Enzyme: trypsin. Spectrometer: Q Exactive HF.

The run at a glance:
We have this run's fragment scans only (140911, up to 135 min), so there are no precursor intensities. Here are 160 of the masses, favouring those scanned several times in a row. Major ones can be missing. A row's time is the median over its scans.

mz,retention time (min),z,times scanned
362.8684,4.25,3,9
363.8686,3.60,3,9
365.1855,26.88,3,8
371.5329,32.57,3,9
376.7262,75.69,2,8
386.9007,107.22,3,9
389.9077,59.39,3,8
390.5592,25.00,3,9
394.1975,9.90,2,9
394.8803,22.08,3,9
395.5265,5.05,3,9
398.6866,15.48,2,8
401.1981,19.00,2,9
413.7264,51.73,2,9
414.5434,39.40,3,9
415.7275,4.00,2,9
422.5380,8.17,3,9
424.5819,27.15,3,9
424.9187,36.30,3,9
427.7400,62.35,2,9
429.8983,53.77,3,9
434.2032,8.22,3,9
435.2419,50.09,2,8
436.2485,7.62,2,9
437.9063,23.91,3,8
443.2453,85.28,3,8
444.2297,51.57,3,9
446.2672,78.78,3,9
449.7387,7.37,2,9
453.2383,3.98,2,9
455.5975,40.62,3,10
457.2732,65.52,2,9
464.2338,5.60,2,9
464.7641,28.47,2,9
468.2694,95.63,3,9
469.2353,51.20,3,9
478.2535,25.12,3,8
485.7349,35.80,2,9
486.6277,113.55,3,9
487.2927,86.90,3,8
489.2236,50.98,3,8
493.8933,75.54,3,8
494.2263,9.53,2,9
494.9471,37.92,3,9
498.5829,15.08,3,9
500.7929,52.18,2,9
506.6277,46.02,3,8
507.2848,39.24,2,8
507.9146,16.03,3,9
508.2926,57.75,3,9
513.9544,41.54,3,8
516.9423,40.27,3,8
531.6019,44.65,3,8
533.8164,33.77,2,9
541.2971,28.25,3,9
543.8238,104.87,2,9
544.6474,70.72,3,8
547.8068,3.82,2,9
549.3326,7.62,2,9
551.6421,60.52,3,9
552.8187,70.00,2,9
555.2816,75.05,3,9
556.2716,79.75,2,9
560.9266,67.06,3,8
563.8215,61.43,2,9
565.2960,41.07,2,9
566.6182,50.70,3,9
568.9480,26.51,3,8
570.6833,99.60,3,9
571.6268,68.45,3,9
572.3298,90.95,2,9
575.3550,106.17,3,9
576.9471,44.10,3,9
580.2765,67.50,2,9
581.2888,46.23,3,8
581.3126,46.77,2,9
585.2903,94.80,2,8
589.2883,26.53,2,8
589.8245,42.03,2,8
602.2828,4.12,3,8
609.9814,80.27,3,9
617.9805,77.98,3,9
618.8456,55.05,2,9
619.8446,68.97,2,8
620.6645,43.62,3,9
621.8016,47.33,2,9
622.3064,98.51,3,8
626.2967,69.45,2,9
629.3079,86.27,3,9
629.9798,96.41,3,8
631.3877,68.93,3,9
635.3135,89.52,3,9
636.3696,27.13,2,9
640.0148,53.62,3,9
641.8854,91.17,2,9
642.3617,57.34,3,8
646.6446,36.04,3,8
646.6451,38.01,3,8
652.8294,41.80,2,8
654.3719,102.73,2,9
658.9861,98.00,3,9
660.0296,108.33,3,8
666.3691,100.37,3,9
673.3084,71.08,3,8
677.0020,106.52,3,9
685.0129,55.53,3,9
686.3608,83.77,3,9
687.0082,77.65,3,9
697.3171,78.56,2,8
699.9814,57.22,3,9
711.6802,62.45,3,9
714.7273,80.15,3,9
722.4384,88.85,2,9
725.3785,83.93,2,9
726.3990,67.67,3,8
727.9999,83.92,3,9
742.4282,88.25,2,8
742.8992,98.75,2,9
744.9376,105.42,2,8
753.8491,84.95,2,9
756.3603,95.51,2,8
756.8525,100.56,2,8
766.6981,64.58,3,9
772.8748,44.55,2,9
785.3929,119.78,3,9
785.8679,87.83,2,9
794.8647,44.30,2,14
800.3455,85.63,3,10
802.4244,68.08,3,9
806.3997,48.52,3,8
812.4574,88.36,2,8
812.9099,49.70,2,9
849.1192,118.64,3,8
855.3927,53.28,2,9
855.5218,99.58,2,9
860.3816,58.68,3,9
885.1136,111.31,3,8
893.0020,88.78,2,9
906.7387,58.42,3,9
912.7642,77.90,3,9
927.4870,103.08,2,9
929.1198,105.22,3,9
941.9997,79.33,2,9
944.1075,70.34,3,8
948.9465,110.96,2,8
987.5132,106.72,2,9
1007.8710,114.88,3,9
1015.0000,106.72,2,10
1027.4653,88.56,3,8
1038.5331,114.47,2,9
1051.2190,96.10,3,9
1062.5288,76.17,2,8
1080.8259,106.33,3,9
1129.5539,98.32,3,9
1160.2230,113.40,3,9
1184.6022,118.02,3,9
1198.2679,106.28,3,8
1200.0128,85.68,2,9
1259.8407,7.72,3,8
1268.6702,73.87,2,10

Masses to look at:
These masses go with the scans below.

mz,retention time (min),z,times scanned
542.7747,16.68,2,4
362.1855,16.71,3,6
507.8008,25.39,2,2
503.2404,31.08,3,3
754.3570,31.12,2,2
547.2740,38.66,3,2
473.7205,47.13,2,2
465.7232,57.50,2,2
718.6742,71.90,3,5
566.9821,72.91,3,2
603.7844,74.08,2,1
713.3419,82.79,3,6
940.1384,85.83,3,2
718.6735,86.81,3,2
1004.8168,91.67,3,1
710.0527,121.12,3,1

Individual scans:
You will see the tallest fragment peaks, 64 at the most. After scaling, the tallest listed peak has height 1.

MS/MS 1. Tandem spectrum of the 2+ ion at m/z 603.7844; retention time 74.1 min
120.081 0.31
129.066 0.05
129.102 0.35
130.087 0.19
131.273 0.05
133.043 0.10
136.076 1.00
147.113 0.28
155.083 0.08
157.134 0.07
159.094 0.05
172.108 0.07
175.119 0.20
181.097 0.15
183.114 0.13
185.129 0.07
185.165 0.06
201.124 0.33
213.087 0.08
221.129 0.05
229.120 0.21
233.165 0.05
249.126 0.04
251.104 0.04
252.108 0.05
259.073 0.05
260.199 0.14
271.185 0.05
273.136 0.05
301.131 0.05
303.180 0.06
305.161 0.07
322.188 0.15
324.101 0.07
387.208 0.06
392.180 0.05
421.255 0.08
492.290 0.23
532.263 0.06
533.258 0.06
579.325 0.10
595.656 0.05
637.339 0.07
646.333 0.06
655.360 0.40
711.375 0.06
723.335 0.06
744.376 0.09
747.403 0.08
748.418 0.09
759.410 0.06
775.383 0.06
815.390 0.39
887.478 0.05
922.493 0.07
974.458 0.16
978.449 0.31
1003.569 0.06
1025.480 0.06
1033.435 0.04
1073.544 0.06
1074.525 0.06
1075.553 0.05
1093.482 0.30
Fragment ions: 175.12 y1 +R, 322.19 y2 +F, 421.26 y3 +V, 492.29 y4 +A, 655.36 y5 +Y, 815.39 y6 +C[+57.0215], 978.45 y7 +Y, 1093.48 y8 +D, 229.12 b2 +LD, 392.18 b3 +Y, 305.16 y2-NH3, 201.12 a2, 324.10 internal-YC[+57.0215], 120.08 immonium F, 133.04 immonium C(cam), 136.08 immonium Y
First choice: LDYC[+57.0215]YAVFR
Estimated confidence: 0.99

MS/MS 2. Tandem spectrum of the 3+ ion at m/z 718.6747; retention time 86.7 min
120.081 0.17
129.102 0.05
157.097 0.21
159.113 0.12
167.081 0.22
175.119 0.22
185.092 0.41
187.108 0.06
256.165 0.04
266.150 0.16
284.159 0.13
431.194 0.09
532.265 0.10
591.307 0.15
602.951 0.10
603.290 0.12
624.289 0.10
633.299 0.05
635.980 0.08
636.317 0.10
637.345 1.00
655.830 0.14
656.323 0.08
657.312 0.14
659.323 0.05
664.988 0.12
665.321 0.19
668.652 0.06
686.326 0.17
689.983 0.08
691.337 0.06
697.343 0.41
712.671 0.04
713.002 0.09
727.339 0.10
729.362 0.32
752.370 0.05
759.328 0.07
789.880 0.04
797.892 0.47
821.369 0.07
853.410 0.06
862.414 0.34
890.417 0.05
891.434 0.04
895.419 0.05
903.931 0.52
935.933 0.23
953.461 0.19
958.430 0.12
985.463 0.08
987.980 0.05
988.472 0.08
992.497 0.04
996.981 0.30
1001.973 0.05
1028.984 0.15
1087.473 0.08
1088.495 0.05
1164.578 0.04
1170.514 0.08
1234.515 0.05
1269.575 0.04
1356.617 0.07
Fragment ions: 175.12 y1 +R, 637.35 y5, 752.37 y6 +D, 591.31 y10^2, 655.83 y11^2 +E, 729.36 y12^2 +F, 797.89 y13^2 +H, 862.41 y14^2 +E, 935.93 y15^2 +M[+15.9949], 624.29 y15^3, 985.46 y16^2 +V, 657.31 y16^3, 1028.98 y17^2 +S, 686.33 y17^3, 185.09 b2 +PS, 284.16 b3 +V, 431.19 b4 +M[+15.9949], 992.50 y8-NH3, 532.27 y9-NH3^2, 1164.58 y10-NH3, 853.41 y14-H2O^2, 903.93 y15-CH4SO^2, 953.46 y16-CH4SO^2, 996.98 y17-CH4SO^2, 167.08 b2-H2O, 266.15 b3-H2O, 633.30 b6-CH4SO, 157.10 a2, 256.17 a3, 697.34 prec-CH4SO^3, 712.67 prec-H2O^3, 713.00 prec-NH3^3, 159.11 internal-SV-CO, 187.11 internal-SV, 120.08 immonium F
First choice: PSVM[+15.9949]EHFETATRDPAFFR
Estimated confidence: 0.99

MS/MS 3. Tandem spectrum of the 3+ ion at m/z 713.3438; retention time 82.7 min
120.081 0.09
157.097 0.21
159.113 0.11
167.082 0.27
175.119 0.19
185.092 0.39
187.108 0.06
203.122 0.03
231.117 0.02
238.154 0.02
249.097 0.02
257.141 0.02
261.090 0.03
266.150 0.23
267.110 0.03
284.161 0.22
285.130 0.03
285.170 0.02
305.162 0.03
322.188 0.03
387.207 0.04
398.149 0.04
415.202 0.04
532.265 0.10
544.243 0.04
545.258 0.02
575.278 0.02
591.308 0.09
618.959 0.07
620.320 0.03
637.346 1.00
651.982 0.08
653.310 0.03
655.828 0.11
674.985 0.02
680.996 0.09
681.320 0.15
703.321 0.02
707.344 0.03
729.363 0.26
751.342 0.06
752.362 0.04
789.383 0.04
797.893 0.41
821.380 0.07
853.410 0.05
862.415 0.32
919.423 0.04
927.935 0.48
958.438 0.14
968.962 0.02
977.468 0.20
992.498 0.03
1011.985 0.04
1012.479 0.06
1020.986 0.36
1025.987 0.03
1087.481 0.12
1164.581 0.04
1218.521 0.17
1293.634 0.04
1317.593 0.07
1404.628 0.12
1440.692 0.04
Compared with scan 2, the neutral mass is about 15.99 Da lighter. The peaks in common include that scan's b3, y1, y5, y10^2, y11^2, y12^2, y13^2 and y14^2. Shifted by that mass, divided by the ion's charge: that scan's b4 to 415.20, y15^2 to 927.94, y15^3 to 618.96, y16^2 to 977.47, y16^3 to 651.98.
Fragment ions: 175.12 y1 +R, 322.19 y2 +F, 637.35 y5 +PAF, 591.31 y10^2, 655.83 y11^2 +E, 729.36 y12^2 +F, 797.89 y13^2 +H, 862.42 y14^2 +E, 927.94 y15^2 +M, 618.96 y15^3, 977.47 y16^2 +V, 651.98 y16^3, 1020.99 y17^2 +S, 681.00 y17^3, 185.09 b2 +PS, 284.16 b3 +V, 415.20 b4 +M, 544.24 b5 +E, 751.34 b13^2, 305.16 y2-NH3, 620.32 y5-NH3, 992.50 y8-NH3, 532.27 y9-NH3^2, 1164.58 y10-NH3, 1293.63 y11-NH3, 1440.69 y12-NH3, 789.38 y13-NH3^2, 853.41 y14-H2O^2, 919.42 y15-NH3^2, 968.96 y16-NH3^2, 1011.99 y17-H2O^2, 1012.48 y17-NH3^2, 167.08 b2-H2O, 266.15 b3-H2O, 157.10 a2, 387.21 a4, 707.34 prec-H2O^3, 159.11 internal-SV-CO, 187.11 internal-SV, 203.12 internal-VM-CO, 231.12 internal-VM, 249.10 internal-EH-H2O, 261.09 internal-ME, 267.11 internal-EH, 398.15 internal-MEH, 120.08 immonium F
First choice: PSVMEHFETATRDPAFFR
Estimated confidence: 0.99

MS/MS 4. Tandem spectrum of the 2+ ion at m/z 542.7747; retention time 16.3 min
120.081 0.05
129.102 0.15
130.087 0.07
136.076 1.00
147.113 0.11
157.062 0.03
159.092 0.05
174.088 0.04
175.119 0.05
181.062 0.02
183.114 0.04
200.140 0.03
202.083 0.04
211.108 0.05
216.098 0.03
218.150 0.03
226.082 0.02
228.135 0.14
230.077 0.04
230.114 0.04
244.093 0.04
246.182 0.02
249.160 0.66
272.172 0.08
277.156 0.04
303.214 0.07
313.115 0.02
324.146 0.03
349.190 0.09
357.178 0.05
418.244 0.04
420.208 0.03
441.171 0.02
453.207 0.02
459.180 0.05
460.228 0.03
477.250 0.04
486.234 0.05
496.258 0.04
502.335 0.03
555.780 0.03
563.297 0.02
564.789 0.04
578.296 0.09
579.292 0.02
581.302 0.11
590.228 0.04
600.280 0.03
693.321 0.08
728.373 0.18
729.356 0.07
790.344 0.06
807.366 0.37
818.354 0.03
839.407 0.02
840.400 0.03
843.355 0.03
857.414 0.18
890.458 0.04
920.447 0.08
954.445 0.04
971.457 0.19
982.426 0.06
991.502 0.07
Fragment ions: 147.11 y1 +K, 303.21 y2 +R, 418.24 y3 +D, 581.30 y4 +Y, 728.37 y5 +F, 857.41 y6 +E, 971.46 y7 +N, 486.23 y7^2, 228.14 b2 +IN, 357.18 b3 +E, 129.10 y1-H2O, 130.09 y1-NH3, 563.30 y4-H2O, 839.41 y6-H2O, 420.21 y6-H2O^2, 211.11 b2-NH3, 200.14 a2, 216.10 internal-NE-CO, 226.08 internal-NE-H2O, 244.09 internal-NE, 120.08 immonium F, 136.08 immonium Y
First choice: INEFYDRK
Estimated confidence: 0.99
Likely also present: YINDTQMAK (2+), giving 218.15 y2, 277.16 b2, 349.19 y3, 477.25 y4, 578.30 y5, 693.32 y6, 807.37 y7, 920.45 y8

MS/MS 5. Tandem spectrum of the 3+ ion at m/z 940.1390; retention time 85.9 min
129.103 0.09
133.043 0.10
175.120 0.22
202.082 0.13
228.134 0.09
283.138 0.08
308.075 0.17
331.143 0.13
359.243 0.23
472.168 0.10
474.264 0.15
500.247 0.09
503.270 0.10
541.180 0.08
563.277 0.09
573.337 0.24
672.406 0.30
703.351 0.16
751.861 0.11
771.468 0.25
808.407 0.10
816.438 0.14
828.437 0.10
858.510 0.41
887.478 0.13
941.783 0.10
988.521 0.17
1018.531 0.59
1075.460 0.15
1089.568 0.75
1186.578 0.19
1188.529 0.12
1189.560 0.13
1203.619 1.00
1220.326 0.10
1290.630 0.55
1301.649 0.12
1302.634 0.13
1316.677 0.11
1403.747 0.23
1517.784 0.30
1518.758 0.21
Fragment ions: 175.12 y1 +R, 359.24 y3 +AI, 474.26 y4 +D, 573.34 y5 +V, 672.41 y6 +V, 771.47 y7 +V, 858.51 y8 +S, 1018.53 y9 +C[+57.0215], 1089.57 y10 +A, 1203.62 y11 +N, 1316.68 y12 +I, 1517.78 y14 +SN, 1301.65 b13, 751.86 b15^2 +SN, 808.41 b16^2 +I, 1186.58 y11-NH3, 202.08 internal-SN, 228.13 internal-NI, 133.04 immonium C(cam)
First choice: EGTDTSQGKGQLVSNINAC[+57.0215]SVVVDAIR
Estimated confidence: 0.90
Likely also present: AVC[+57.0215]M[+15.9949]LSNTTAIAEAWAR (2+), giving 331.14 b3, 703.35 y6, 816.44 y7, 887.48 y8, 988.52 y9

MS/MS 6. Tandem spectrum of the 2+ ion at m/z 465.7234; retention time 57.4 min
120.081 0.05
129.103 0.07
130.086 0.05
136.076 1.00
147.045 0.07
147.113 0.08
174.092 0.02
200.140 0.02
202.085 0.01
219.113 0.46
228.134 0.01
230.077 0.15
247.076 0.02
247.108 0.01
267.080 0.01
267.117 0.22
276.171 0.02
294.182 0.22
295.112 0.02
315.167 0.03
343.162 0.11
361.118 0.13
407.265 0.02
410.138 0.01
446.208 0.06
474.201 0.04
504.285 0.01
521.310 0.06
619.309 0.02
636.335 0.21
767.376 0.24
Fragment ions: 147.11 y1 +K, 294.18 y2 +F, 407.27 y3 +I, 521.31 y4 +N, 636.34 y5 +D, 767.38 y6 +M, 295.11 b2 +YM, 410.14 b3 +D, 129.10 y1-H2O, 130.09 y1-NH3, 276.17 y2-H2O, 504.29 y4-NH3, 619.31 y5-NH3, 267.12 a2, 200.14 internal-NI-CO, 228.13 internal-NI, 230.08 internal-DN, 247.08 internal-MD, 343.16 internal-DNI, 361.12 internal-MDN, 474.20 internal-MDNI, 120.08 immonium F, 136.08 immonium Y
First choice: YMDNIFK
Estimated confidence: 0.99

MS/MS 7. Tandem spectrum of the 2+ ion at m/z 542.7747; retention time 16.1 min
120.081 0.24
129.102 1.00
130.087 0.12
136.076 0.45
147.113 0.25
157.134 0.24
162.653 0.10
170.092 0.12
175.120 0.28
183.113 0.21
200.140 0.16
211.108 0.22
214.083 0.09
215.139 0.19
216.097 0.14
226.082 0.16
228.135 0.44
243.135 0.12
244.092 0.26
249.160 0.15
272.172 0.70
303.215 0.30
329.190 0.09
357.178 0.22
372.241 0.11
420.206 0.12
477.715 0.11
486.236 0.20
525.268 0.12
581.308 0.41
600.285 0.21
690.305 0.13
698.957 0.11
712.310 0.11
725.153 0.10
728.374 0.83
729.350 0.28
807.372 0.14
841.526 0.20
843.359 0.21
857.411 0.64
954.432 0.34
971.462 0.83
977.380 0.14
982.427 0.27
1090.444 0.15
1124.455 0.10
Same precursor as scan 4 and at about the same time. Shared peaks include scan 4's b3, y1, y2, y4, y5, y6, y7 and y7^2.
Fragment ions: 147.11 y1 +K, 303.22 y2 +R, 581.31 y4 +YD, 728.37 y5 +F, 857.41 y6 +E, 971.46 y7 +N, 486.24 y7^2, 228.14 b2 +IN, 357.18 b3 +E, 129.10 y1-H2O, 130.09 y1-NH3, 420.21 y6-H2O^2, 954.43 y7-NH3, 477.72 y7-NH3^2, 211.11 b2-NH3, 200.14 a2, 216.10 internal-NE-CO, 226.08 internal-NE-H2O, 244.09 internal-NE, 120.08 immonium F, 136.08 immonium Y
First choice: INEFYDRK
Estimated confidence: 0.99

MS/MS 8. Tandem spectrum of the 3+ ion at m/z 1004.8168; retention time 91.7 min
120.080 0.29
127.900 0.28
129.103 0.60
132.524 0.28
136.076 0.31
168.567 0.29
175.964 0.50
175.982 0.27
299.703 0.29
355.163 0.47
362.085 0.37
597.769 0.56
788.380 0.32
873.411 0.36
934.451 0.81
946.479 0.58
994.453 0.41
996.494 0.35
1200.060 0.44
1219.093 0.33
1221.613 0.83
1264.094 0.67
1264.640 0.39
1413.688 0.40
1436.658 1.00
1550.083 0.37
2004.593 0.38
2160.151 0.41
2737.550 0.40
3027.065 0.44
Fragment ions: 1221.61 y11, 994.45 b8, 597.77 b10^2 +AE, 1436.66 b12 +LE, 129.10 y1-H2O, 355.16 internal-PEQ, 120.08 immonium F
First choice: NQNQC[+57.0215]HVLAELEPEQPATAIC[+57.0215]NFVTK isolated at M+1
Estimated confidence: 0.60

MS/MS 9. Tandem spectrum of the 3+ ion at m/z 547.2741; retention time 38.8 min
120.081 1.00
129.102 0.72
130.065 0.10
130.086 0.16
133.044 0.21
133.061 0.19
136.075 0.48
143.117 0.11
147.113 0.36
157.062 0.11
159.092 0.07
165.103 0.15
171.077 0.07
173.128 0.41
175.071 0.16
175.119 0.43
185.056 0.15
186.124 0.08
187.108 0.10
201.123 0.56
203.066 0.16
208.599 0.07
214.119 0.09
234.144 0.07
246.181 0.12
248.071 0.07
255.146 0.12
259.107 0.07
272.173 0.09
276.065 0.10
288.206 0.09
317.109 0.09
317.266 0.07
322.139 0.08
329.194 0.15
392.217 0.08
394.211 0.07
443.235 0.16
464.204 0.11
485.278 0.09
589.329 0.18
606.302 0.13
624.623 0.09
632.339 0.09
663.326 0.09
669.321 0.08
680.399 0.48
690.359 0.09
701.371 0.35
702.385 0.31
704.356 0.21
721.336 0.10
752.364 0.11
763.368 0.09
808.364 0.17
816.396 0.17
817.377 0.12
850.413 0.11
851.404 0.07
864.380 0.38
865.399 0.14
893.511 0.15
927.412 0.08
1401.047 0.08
Fragment ions: 175.12 y1 +R, 272.17 y2 +P, 329.19 y3 +G, 165.10 y3^2, 443.24 y4 +N, 606.30 y5 +Y, 721.34 y6 +D, 808.36 y7 +S, 632.34 b6, 255.15 y2-NH3, 186.12 b3-H2O^2, 485.28 b5-H2O, 120.08 immonium F, 136.08 immonium Y
First choice: IFKGGELSSDYNGPR
Estimated confidence: 0.99

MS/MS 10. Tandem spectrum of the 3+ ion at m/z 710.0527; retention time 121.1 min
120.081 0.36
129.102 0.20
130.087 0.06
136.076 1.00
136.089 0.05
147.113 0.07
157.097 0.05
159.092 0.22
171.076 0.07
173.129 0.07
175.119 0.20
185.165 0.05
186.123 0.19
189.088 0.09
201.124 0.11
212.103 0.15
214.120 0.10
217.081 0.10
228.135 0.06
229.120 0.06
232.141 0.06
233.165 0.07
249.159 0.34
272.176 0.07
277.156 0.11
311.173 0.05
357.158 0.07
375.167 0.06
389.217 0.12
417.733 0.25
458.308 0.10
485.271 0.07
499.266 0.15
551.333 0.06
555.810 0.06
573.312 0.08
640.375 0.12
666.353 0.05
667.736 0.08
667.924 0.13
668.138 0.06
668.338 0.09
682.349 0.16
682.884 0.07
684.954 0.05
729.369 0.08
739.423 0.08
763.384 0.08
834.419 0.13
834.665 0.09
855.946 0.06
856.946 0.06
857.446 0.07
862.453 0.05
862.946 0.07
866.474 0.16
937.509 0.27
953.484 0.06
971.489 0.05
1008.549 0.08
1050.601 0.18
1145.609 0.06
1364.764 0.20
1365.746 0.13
Fragment ions: 175.12 y1 +R, 551.33 y4 +TFK, 666.35 y5 +D, 866.47 y7 +SL, 937.51 y8 +A, 1050.60 y9 +L, 1364.76 y13, 682.88 y13^2, 739.42 y14^2 +I, 277.16 b2 +LY, 249.16 a2, 171.08 internal-ST-H2O, 173.13 internal-SI-CO, 189.09 internal-ST, 201.12 internal-SI, 217.08 internal-DT, 228.14 internal-IGG, 229.12 internal-LD, 357.16 internal-STW-H2O, 375.17 internal-STW, 120.08 immonium F, 136.08 immonium Y, 159.09 immonium W
First choice: LYSTWIGGSILASLDTFKR
Estimated confidence: 0.99

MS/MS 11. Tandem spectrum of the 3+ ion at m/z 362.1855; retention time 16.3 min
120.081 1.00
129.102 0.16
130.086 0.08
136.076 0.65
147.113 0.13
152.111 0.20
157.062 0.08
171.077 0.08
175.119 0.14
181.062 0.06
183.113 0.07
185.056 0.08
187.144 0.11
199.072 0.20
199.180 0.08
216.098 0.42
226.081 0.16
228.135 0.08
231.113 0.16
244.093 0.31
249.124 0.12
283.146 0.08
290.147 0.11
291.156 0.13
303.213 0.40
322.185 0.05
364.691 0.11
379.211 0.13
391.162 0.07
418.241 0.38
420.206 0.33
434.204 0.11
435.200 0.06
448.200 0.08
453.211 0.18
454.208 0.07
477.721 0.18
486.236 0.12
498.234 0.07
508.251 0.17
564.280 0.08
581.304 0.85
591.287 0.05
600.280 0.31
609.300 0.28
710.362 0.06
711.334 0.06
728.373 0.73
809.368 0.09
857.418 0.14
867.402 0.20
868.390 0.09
The same neutral mass as scan 4, at another charge and at about the same time. Shared peaks include scan 4's b2, y1, y2, y3, y4, y5, y6 and y7^2.
Fragment ions: 147.11 y1 +K, 303.21 y2 +R, 152.11 y2^2, 418.24 y3 +D, 581.30 y4 +Y, 291.16 y4^2, 728.37 y5 +F, 364.69 y5^2, 857.42 y6 +E, 486.24 y7^2 +N, 228.14 b2 +IN, 129.10 y1-H2O, 130.09 y1-NH3, 564.28 y4-NH3, 710.36 y5-H2O, 420.21 y6-H2O^2, 477.72 y7-NH3^2, 216.10 internal-NE-CO, 226.08 internal-NE-H2O, 244.09 internal-NE, 391.16 internal-NEF, 435.20 internal-YDR, 120.08 immonium F, 136.08 immonium Y
First choice: INEFYDRK
Estimated confidence: 0.99

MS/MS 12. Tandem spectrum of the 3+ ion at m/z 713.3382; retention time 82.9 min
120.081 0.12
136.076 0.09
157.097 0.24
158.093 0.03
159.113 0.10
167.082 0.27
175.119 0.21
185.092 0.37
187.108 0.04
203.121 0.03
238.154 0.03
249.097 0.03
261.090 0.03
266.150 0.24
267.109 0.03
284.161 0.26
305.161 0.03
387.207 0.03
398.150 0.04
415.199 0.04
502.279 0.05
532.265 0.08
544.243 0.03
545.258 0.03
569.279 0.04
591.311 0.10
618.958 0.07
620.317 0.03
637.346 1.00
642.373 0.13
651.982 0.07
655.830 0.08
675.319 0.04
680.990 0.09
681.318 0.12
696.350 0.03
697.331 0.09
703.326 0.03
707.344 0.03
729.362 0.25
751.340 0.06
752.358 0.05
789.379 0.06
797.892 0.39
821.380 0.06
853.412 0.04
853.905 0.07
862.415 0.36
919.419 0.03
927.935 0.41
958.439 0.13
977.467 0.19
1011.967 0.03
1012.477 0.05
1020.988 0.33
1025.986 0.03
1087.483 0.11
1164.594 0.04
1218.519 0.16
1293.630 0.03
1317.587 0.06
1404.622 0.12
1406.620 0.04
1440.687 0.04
The same precursor as scan 3 and at about the same time. The peaks in common include that scan's y13^2, y14^2, y15^2, y15^3, y16^2, y16^3, y17^2 and y17^3.
Fragment ions: 175.12 y1 +R, 637.35 y5, 591.31 y10^2, 655.83 y11^2 +E, 729.36 y12^2 +F, 797.89 y13^2 +H, 862.42 y14^2 +E, 927.94 y15^2 +M, 618.96 y15^3, 977.47 y16^2 +V, 651.98 y16^3, 1020.99 y17^2 +S, 680.99 y17^3, 185.09 b2 +PS, 284.16 b3 +V, 415.20 b4 +M, 544.24 b5 +E, 751.34 b13^2, 158.09 y1-NH3, 305.16 y2-NH3, 620.32 y5-NH3, 532.27 y9-NH3^2, 1293.63 y11-NH3, 1440.69 y12-NH3, 789.38 y13-NH3^2, 853.41 y14-H2O^2, 853.91 y14-NH3^2, 919.42 y15-NH3^2, 1012.48 y17-NH3^2, 167.08 b2-H2O, 266.15 b3-H2O, 157.10 a2, 387.21 a4, 707.34 prec-H2O^3, 159.11 internal-SV-CO, 187.11 internal-SV, 249.10 internal-EH-H2O, 261.09 internal-ME, 267.11 internal-EH, 398.15 internal-MEH, 120.08 immonium F, 681.32 y17^3 13C
First choice: PSVMEHFETATRDPAFFR
Estimated confidence: 0.90

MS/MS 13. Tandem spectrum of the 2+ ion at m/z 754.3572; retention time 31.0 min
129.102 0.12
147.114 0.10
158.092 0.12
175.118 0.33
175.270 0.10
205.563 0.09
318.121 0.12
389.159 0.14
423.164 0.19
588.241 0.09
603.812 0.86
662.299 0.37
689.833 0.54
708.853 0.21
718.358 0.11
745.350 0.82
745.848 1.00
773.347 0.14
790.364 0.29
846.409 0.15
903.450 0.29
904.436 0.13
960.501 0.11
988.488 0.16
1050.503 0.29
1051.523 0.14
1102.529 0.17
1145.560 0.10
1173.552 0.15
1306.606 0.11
Fragment ions: 175.12 y1 +R, 662.30 y6, 790.36 y7 +Q, 903.45 y8 +L, 1050.50 y9 +F, 603.81 y10^2 +R, 689.83 y12^2 +GD, 718.36 b6, 846.41 b7 +Q, 988.49 b9 +AA, 1102.53 b10 +N, 1173.55 b11 +A, 158.09 y1-NH3, 318.12 y2-NH3, 389.16 y3-NH3, 773.35 y7-NH3, 588.24 b5-NH3, 745.35 prec-H2O^2, 745.85 prec-NH3^2
First choice: EGDRFLQAANAC[+57.0215]R
Estimated confidence: 0.99

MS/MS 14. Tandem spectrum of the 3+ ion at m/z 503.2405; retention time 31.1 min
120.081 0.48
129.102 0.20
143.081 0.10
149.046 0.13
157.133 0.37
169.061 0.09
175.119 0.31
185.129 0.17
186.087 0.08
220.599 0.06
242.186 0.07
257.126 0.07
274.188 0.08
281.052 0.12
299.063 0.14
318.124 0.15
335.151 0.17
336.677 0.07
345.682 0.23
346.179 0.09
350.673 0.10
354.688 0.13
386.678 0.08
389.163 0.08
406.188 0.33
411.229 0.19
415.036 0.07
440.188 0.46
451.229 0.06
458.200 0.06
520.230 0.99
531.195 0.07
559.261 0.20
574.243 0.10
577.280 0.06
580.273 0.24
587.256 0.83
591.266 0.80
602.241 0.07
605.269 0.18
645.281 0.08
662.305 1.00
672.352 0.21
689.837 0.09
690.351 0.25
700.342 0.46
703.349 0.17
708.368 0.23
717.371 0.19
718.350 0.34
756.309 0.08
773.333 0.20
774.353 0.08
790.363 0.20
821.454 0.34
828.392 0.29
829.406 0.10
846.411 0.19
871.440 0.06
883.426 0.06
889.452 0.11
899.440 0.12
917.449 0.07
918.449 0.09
The same neutral mass as scan 13, at another charge and at about the same time. Recurring here: that scan's b6, b7, y1, y6, y7 and y12^2.
Fragment ions: 175.12 y1 +R, 335.15 y2 +C[+57.0215], 406.19 y3 +A, 520.23 y4 +N, 591.27 y5 +A, 662.31 y6 +A, 790.36 y7 +Q, 689.84 y12^2, 458.20 b4, 605.27 b5 +F, 718.35 b6 +L, 846.41 b7 +Q, 917.45 b8 +A, 318.12 y2-NH3, 389.16 y3-NH3, 574.24 y5-NH3, 645.28 y6-NH3, 773.33 y7-NH3, 169.06 b2-H2O, 440.19 b4-H2O, 220.60 b4-H2O^2, 587.26 b5-H2O, 700.34 b6-H2O, 350.67 b6-H2O^2, 899.44 b8-H2O, 889.45 a8, 143.08 internal-AA, 186.09 internal-AN, 257.13 internal-AAN, 120.08 immonium F
First choice: EGDRFLQAANAC[+57.0215]R
Estimated confidence: 0.99

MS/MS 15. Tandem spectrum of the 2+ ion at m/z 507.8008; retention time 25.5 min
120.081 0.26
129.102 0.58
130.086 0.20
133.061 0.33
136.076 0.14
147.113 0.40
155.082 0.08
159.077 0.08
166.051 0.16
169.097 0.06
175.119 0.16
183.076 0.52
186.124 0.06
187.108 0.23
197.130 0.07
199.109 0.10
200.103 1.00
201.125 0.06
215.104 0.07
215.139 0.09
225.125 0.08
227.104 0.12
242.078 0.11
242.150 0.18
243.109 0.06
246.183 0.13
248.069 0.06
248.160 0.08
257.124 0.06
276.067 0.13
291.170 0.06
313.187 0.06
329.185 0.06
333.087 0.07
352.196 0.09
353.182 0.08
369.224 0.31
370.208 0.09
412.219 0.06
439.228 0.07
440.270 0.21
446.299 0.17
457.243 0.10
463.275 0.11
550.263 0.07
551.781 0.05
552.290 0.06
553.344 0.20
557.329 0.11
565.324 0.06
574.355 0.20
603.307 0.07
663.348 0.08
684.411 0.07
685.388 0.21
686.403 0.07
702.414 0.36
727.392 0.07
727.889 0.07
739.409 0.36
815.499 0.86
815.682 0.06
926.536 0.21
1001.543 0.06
Fragment ions: 147.11 y1 +K, 246.18 y2 +V, 446.30 y4 +SL, 574.36 y5 +Q, 702.41 y6 +Q, 815.50 y7 +L, 200.10 b2 +AQ, 313.19 b3 +L, 129.10 y1-H2O, 130.09 y1-NH3, 215.14 y4-NH3^2, 557.33 y5-NH3, 684.41 y6-H2O, 685.39 y6-NH3, 926.54 y8-NH3, 463.28 y8-H2O^2, 183.08 b2-NH3, 201.13 internal-SL, 242.15 internal-QL, 257.12 internal-QQ, 329.19 internal-QSL, 370.21 internal-QLQ, 457.24 internal-LQQS
First choice: AQLQQSLVK
Estimated confidence: 0.99

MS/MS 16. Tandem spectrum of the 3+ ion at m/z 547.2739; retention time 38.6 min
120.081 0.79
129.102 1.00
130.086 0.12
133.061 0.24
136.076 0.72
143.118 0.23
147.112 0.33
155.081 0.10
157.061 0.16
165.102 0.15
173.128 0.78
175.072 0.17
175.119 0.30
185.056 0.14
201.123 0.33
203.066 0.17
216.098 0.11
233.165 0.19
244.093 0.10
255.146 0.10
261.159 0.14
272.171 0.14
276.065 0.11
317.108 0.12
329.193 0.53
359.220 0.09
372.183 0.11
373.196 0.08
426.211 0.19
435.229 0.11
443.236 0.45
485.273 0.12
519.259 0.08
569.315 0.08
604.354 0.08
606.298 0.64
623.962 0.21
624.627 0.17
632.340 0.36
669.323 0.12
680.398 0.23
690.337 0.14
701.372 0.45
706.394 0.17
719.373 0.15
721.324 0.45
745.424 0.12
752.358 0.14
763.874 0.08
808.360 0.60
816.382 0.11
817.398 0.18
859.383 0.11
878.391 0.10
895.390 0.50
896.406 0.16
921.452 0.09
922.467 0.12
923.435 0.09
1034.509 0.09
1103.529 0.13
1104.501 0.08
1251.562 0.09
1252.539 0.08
The same precursor as scan 9 and at about the same time. Shared peaks include scan 9's y1, y2, y3, y3^2, y4, y5, y6 and y7.
Fragment ions: 175.12 y1 +R, 272.17 y2 +P, 329.19 y3 +G, 165.10 y3^2, 443.24 y4 +N, 606.30 y5 +Y, 721.32 y6 +D, 808.36 y7 +S, 895.39 y8 +S, 1251.56 y12, 690.34 y13^2 +K, 261.16 b2 +IF, 632.34 b6, 745.42 b7 +L, 1034.51 b10 +SSD, 255.15 y2-NH3, 426.21 y4-NH3, 233.17 a2, 155.08 internal-GP, 157.06 internal-SS-H2O, 173.13 internal-LS-CO, 175.07 internal-SS, 185.06 internal-SD-H2O, 201.12 internal-LS, 203.07 internal-SD, 244.09 internal-GGE, 120.08 immonium F, 136.08 immonium Y
First choice: IFKGGELSSDYNGPR
Estimated confidence: 0.99

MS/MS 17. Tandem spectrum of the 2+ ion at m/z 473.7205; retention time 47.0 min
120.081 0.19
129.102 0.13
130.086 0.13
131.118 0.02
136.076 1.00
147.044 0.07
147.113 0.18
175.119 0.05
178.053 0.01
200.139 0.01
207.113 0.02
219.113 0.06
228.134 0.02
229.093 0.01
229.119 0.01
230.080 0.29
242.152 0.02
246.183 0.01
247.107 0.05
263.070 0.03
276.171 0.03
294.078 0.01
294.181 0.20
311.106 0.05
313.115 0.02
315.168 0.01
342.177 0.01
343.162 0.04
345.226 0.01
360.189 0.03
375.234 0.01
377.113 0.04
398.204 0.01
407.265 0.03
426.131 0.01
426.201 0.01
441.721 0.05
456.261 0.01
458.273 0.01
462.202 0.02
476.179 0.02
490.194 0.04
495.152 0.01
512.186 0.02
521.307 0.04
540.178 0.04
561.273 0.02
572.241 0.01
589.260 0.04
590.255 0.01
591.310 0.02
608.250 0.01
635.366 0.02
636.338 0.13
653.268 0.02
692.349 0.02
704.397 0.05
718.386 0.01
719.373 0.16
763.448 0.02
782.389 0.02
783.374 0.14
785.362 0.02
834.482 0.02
Compared with scan 6, the neutral mass is about 15.99 Da heavier. Shared peaks include scan 6's y1, y2, y3, y4 and y5. Moved by the same mass: scan 6's b2 to 311.11, b3 to 426.13, y6 to 783.37.
Fragment ions: 147.11 y1 +K, 294.18 y2 +F, 407.27 y3 +I, 521.31 y4 +N, 636.34 y5 +D, 783.37 y6 +M[+15.9949], 311.11 b2 +YM[+15.9949], 426.13 b3 +D, 540.18 b4 +N, 653.27 b5 +I, 129.10 y1-H2O, 130.09 y1-NH3, 276.17 y2-H2O, 719.37 y6-CH4SO, 247.11 b2-CH4SO, 476.18 b4-CH4SO, 589.26 b5-CH4SO, 441.72 prec-CH4SO^2, 200.14 internal-NI-CO, 228.13 internal-NI, 263.07 internal-M[+15.9949]D, 343.16 internal-DNI, 377.11 internal-M[+15.9949]DN, 490.19 internal-M[+15.9949]DNI, 120.08 immonium F, 136.08 immonium Y
First choice: YM[+15.9949]DNIFK
Estimated confidence: 0.99

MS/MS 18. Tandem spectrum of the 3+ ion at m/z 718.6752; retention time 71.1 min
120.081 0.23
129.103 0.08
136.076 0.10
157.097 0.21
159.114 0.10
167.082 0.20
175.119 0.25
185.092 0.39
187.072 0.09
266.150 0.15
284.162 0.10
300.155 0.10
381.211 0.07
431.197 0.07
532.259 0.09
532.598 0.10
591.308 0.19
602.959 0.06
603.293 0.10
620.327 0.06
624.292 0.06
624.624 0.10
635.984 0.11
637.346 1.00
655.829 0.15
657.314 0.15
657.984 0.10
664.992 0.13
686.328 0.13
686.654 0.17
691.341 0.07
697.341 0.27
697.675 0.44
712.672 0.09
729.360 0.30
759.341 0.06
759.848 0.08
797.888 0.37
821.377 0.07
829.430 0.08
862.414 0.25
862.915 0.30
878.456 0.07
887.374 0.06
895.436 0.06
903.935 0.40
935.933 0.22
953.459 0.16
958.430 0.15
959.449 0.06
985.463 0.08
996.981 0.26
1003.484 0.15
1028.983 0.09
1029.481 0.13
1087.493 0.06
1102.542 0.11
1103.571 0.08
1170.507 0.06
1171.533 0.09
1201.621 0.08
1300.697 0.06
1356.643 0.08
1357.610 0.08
Same precursor as scan 2, but 16 min earlier. Recurring here: scan 2's y13^2, y14^2, y15^2, y15^3, y16^2, y16^3, y17^2 and y17^3.
Fragment ions: 175.12 y1 +R, 637.35 y5, 591.31 y10^2, 655.83 y11^2 +E, 729.36 y12^2 +F, 797.89 y13^2 +H, 862.41 y14^2 +E, 935.93 y15^2 +M[+15.9949], 624.29 y15^3, 985.46 y16^2 +V, 657.31 y16^3, 1028.98 y17^2 +S, 686.33 y17^3, 185.09 b2 +PS, 284.16 b3 +V, 431.20 b4 +M[+15.9949], 759.34 b13^2, 903.94 y15-CH4SO^2, 996.98 y17-CH4SO^2, 167.08 b2-H2O, 266.15 b3-H2O, 157.10 a2, 697.34 prec-CH4SO^3, 712.67 prec-H2O^3, 120.08 immonium F, 624.62 y15^3 13C, 697.68 prec-CH4SO^3 13C, 759.85 b13^2 13C, 862.92 y14^2 13C, 1029.48 y17^2 13C
First choice: PSVM[+15.9949]EHFETATRDPAFFR
Estimated confidence: 0.99

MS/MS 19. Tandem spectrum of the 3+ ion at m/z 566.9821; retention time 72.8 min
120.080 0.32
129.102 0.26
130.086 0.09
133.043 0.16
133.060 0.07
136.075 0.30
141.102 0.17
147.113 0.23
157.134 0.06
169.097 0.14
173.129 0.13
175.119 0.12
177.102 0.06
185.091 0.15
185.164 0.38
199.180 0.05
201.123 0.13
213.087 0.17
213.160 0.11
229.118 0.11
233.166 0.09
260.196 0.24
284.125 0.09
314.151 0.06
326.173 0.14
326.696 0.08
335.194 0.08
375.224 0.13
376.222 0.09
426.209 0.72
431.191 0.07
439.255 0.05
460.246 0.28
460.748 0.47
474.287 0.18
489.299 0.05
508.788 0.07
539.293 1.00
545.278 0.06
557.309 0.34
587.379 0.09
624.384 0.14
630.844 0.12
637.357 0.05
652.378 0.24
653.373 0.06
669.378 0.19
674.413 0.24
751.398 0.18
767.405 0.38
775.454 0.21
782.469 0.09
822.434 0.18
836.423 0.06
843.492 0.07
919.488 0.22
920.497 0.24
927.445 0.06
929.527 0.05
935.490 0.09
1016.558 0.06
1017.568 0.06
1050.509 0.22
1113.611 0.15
Fragment ions: 175.12 y1 +R, 669.38 y5, 335.19 y5^2, 782.47 y6 +I, 929.53 y7 +F, 1016.56 y8 +S, 508.79 y8^2, 1113.61 y9 +P, 557.31 y9^2, 630.84 y10^2 +F, 213.09 b2 +DP, 326.17 b3 +I, 439.26 b4 +L, 185.09 a2, 120.08 immonium F, 1017.57 y8 13C
First choice: DPILFPSFIHTQKR
Estimated confidence: 0.99

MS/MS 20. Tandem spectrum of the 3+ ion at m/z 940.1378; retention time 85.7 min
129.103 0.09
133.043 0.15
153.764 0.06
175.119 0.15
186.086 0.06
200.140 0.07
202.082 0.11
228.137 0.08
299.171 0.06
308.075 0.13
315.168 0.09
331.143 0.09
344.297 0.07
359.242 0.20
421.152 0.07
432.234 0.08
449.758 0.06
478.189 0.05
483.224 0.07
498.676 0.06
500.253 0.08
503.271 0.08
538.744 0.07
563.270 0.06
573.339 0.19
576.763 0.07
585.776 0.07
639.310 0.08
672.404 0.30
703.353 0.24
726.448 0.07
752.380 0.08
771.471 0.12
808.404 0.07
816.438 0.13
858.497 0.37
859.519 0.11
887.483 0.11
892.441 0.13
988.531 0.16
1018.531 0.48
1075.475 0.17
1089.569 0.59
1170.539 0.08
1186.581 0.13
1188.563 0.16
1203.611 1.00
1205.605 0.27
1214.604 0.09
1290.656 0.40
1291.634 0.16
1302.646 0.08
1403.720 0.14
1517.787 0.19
The same precursor as scan 5 and at about the same time. Shared peaks include scan 5's y5, y6, y7, y8, y9, y10, y11 and y14.
Fragment ions: 175.12 y1 +R, 359.24 y3 +AI, 573.34 y5 +VD, 672.40 y6 +V, 771.47 y7 +V, 858.50 y8 +S, 1018.53 y9 +C[+57.0215], 1089.57 y10 +A, 1203.61 y11 +N, 1517.79 y14 +SNI, 808.40 b16^2, 1186.58 y11-NH3, 892.44 b18-NH3^2, 186.09 internal-QG, 200.14 internal-NI-CO, 202.08 internal-SN, 228.14 internal-NI, 299.17 internal-GQL, 315.17 internal-SNI, 133.04 immonium C(cam)
First choice: EGTDTSQGKGQLVSNINAC[+57.0215]SVVVDAIR
Estimated confidence: 0.85
Likely also present: AVC[+57.0215]M[+15.9949]LSNTTAIAEAWAR (2+), giving 331.14 b3, 432.23 y3, 503.27 y4, 703.35 y6, 816.44 y7, 1403.72 y13

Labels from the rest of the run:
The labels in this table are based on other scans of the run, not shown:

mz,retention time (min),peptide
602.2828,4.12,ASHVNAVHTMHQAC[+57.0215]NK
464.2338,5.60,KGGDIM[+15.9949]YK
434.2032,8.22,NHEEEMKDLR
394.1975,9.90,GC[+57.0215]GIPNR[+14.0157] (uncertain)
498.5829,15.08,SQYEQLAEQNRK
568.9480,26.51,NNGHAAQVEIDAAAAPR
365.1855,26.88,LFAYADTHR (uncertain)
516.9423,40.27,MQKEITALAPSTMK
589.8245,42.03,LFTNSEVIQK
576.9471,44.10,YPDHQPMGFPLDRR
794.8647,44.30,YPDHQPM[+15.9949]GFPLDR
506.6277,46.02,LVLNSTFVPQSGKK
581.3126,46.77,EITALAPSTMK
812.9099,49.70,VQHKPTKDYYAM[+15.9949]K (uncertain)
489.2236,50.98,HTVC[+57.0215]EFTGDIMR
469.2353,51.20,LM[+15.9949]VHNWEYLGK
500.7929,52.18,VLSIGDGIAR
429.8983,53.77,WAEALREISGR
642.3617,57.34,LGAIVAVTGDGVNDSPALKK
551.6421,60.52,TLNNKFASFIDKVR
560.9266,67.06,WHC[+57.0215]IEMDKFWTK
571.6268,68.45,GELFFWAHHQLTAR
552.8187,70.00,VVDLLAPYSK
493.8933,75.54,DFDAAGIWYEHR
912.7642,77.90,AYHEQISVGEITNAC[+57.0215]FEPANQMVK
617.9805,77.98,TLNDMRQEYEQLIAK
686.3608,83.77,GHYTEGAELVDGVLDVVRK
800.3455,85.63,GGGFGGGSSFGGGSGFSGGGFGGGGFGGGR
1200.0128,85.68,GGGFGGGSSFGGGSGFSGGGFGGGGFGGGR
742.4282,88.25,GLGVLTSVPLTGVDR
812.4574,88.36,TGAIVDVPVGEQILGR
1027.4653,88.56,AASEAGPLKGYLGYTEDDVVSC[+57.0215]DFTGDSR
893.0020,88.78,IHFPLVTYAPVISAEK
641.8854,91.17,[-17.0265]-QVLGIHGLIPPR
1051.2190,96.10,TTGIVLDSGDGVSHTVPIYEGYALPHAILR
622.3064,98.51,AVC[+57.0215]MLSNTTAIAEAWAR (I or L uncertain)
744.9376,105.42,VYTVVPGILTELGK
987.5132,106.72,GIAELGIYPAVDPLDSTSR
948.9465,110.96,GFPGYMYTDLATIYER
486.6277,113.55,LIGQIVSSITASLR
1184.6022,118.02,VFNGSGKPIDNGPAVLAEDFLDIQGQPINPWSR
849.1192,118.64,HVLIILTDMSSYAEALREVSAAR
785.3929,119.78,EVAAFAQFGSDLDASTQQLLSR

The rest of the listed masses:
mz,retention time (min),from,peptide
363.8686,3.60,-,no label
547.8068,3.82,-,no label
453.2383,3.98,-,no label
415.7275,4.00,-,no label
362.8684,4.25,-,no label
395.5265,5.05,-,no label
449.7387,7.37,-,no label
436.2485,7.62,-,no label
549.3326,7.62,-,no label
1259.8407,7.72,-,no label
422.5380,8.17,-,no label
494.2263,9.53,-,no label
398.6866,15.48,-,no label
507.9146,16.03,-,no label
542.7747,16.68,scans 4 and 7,INEFYDRK
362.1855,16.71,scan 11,INEFYDRK
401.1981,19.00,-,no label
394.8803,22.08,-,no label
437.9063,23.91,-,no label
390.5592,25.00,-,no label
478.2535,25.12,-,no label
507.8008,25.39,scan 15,AQLQQSLVK
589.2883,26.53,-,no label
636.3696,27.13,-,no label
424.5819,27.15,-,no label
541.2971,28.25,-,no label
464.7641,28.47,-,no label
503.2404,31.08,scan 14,EGDRFLQAANAC[+57.0215]R
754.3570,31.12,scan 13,EGDRFLQAANAC[+57.0215]R
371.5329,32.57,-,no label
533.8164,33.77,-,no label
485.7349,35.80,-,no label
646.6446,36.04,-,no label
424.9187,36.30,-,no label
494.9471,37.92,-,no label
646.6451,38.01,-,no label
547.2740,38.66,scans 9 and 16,IFKGGELSSDYNGPR
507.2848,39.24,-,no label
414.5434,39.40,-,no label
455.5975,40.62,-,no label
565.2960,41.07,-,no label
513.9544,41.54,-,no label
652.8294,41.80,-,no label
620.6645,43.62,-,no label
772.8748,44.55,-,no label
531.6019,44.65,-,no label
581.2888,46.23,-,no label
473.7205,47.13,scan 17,YM[+15.9949]DNIFK
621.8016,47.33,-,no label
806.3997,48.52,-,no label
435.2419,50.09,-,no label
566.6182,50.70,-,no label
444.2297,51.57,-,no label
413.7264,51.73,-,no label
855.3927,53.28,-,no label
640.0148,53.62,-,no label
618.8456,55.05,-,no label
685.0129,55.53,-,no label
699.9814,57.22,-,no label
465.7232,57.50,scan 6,YMDNIFK
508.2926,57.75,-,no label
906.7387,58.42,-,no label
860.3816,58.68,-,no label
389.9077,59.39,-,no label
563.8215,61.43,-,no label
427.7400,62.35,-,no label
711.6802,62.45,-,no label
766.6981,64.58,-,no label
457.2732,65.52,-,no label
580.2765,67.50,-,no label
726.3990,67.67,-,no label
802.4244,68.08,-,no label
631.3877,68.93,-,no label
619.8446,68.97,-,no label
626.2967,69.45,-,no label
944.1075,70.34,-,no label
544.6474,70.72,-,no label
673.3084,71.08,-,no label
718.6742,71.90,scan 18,PSVM[+15.9949]EHFETATRDPAFFR
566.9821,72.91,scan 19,DPILFPSFIHTQKR
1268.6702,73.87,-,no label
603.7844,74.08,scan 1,LDYC[+57.0215]YAVFR
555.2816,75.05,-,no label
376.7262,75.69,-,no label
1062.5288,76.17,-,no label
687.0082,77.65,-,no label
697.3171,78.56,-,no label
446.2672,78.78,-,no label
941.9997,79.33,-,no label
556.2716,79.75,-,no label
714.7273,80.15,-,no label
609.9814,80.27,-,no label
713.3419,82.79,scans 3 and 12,PSVMEHFETATRDPAFFR
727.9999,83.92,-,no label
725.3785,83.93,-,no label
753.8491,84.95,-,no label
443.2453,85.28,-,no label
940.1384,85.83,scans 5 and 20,EGTDTSQGKGQLVSNINAC[+57.0215]SVVVDAIR
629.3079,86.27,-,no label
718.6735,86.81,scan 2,PSVM[+15.9949]EHFETATRDPAFFR
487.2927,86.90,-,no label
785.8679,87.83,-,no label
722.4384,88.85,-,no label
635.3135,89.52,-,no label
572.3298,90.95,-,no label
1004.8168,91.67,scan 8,NQNQC[+57.0215]HVLAELEPEQPATAIC[+57.0215]NFVTK isolated at M+1 (uncertain)
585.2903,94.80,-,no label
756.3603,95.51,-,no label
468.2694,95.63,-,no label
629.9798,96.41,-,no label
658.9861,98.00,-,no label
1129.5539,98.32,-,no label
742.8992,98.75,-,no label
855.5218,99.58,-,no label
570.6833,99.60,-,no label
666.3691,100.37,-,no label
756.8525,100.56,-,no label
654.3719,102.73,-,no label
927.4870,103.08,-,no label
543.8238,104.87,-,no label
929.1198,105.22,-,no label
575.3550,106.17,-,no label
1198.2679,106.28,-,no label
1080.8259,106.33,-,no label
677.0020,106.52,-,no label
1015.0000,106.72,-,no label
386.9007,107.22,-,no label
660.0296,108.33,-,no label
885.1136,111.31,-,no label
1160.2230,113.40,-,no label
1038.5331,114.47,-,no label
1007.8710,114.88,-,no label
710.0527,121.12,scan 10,LYSTWIGGSILASLDTFKR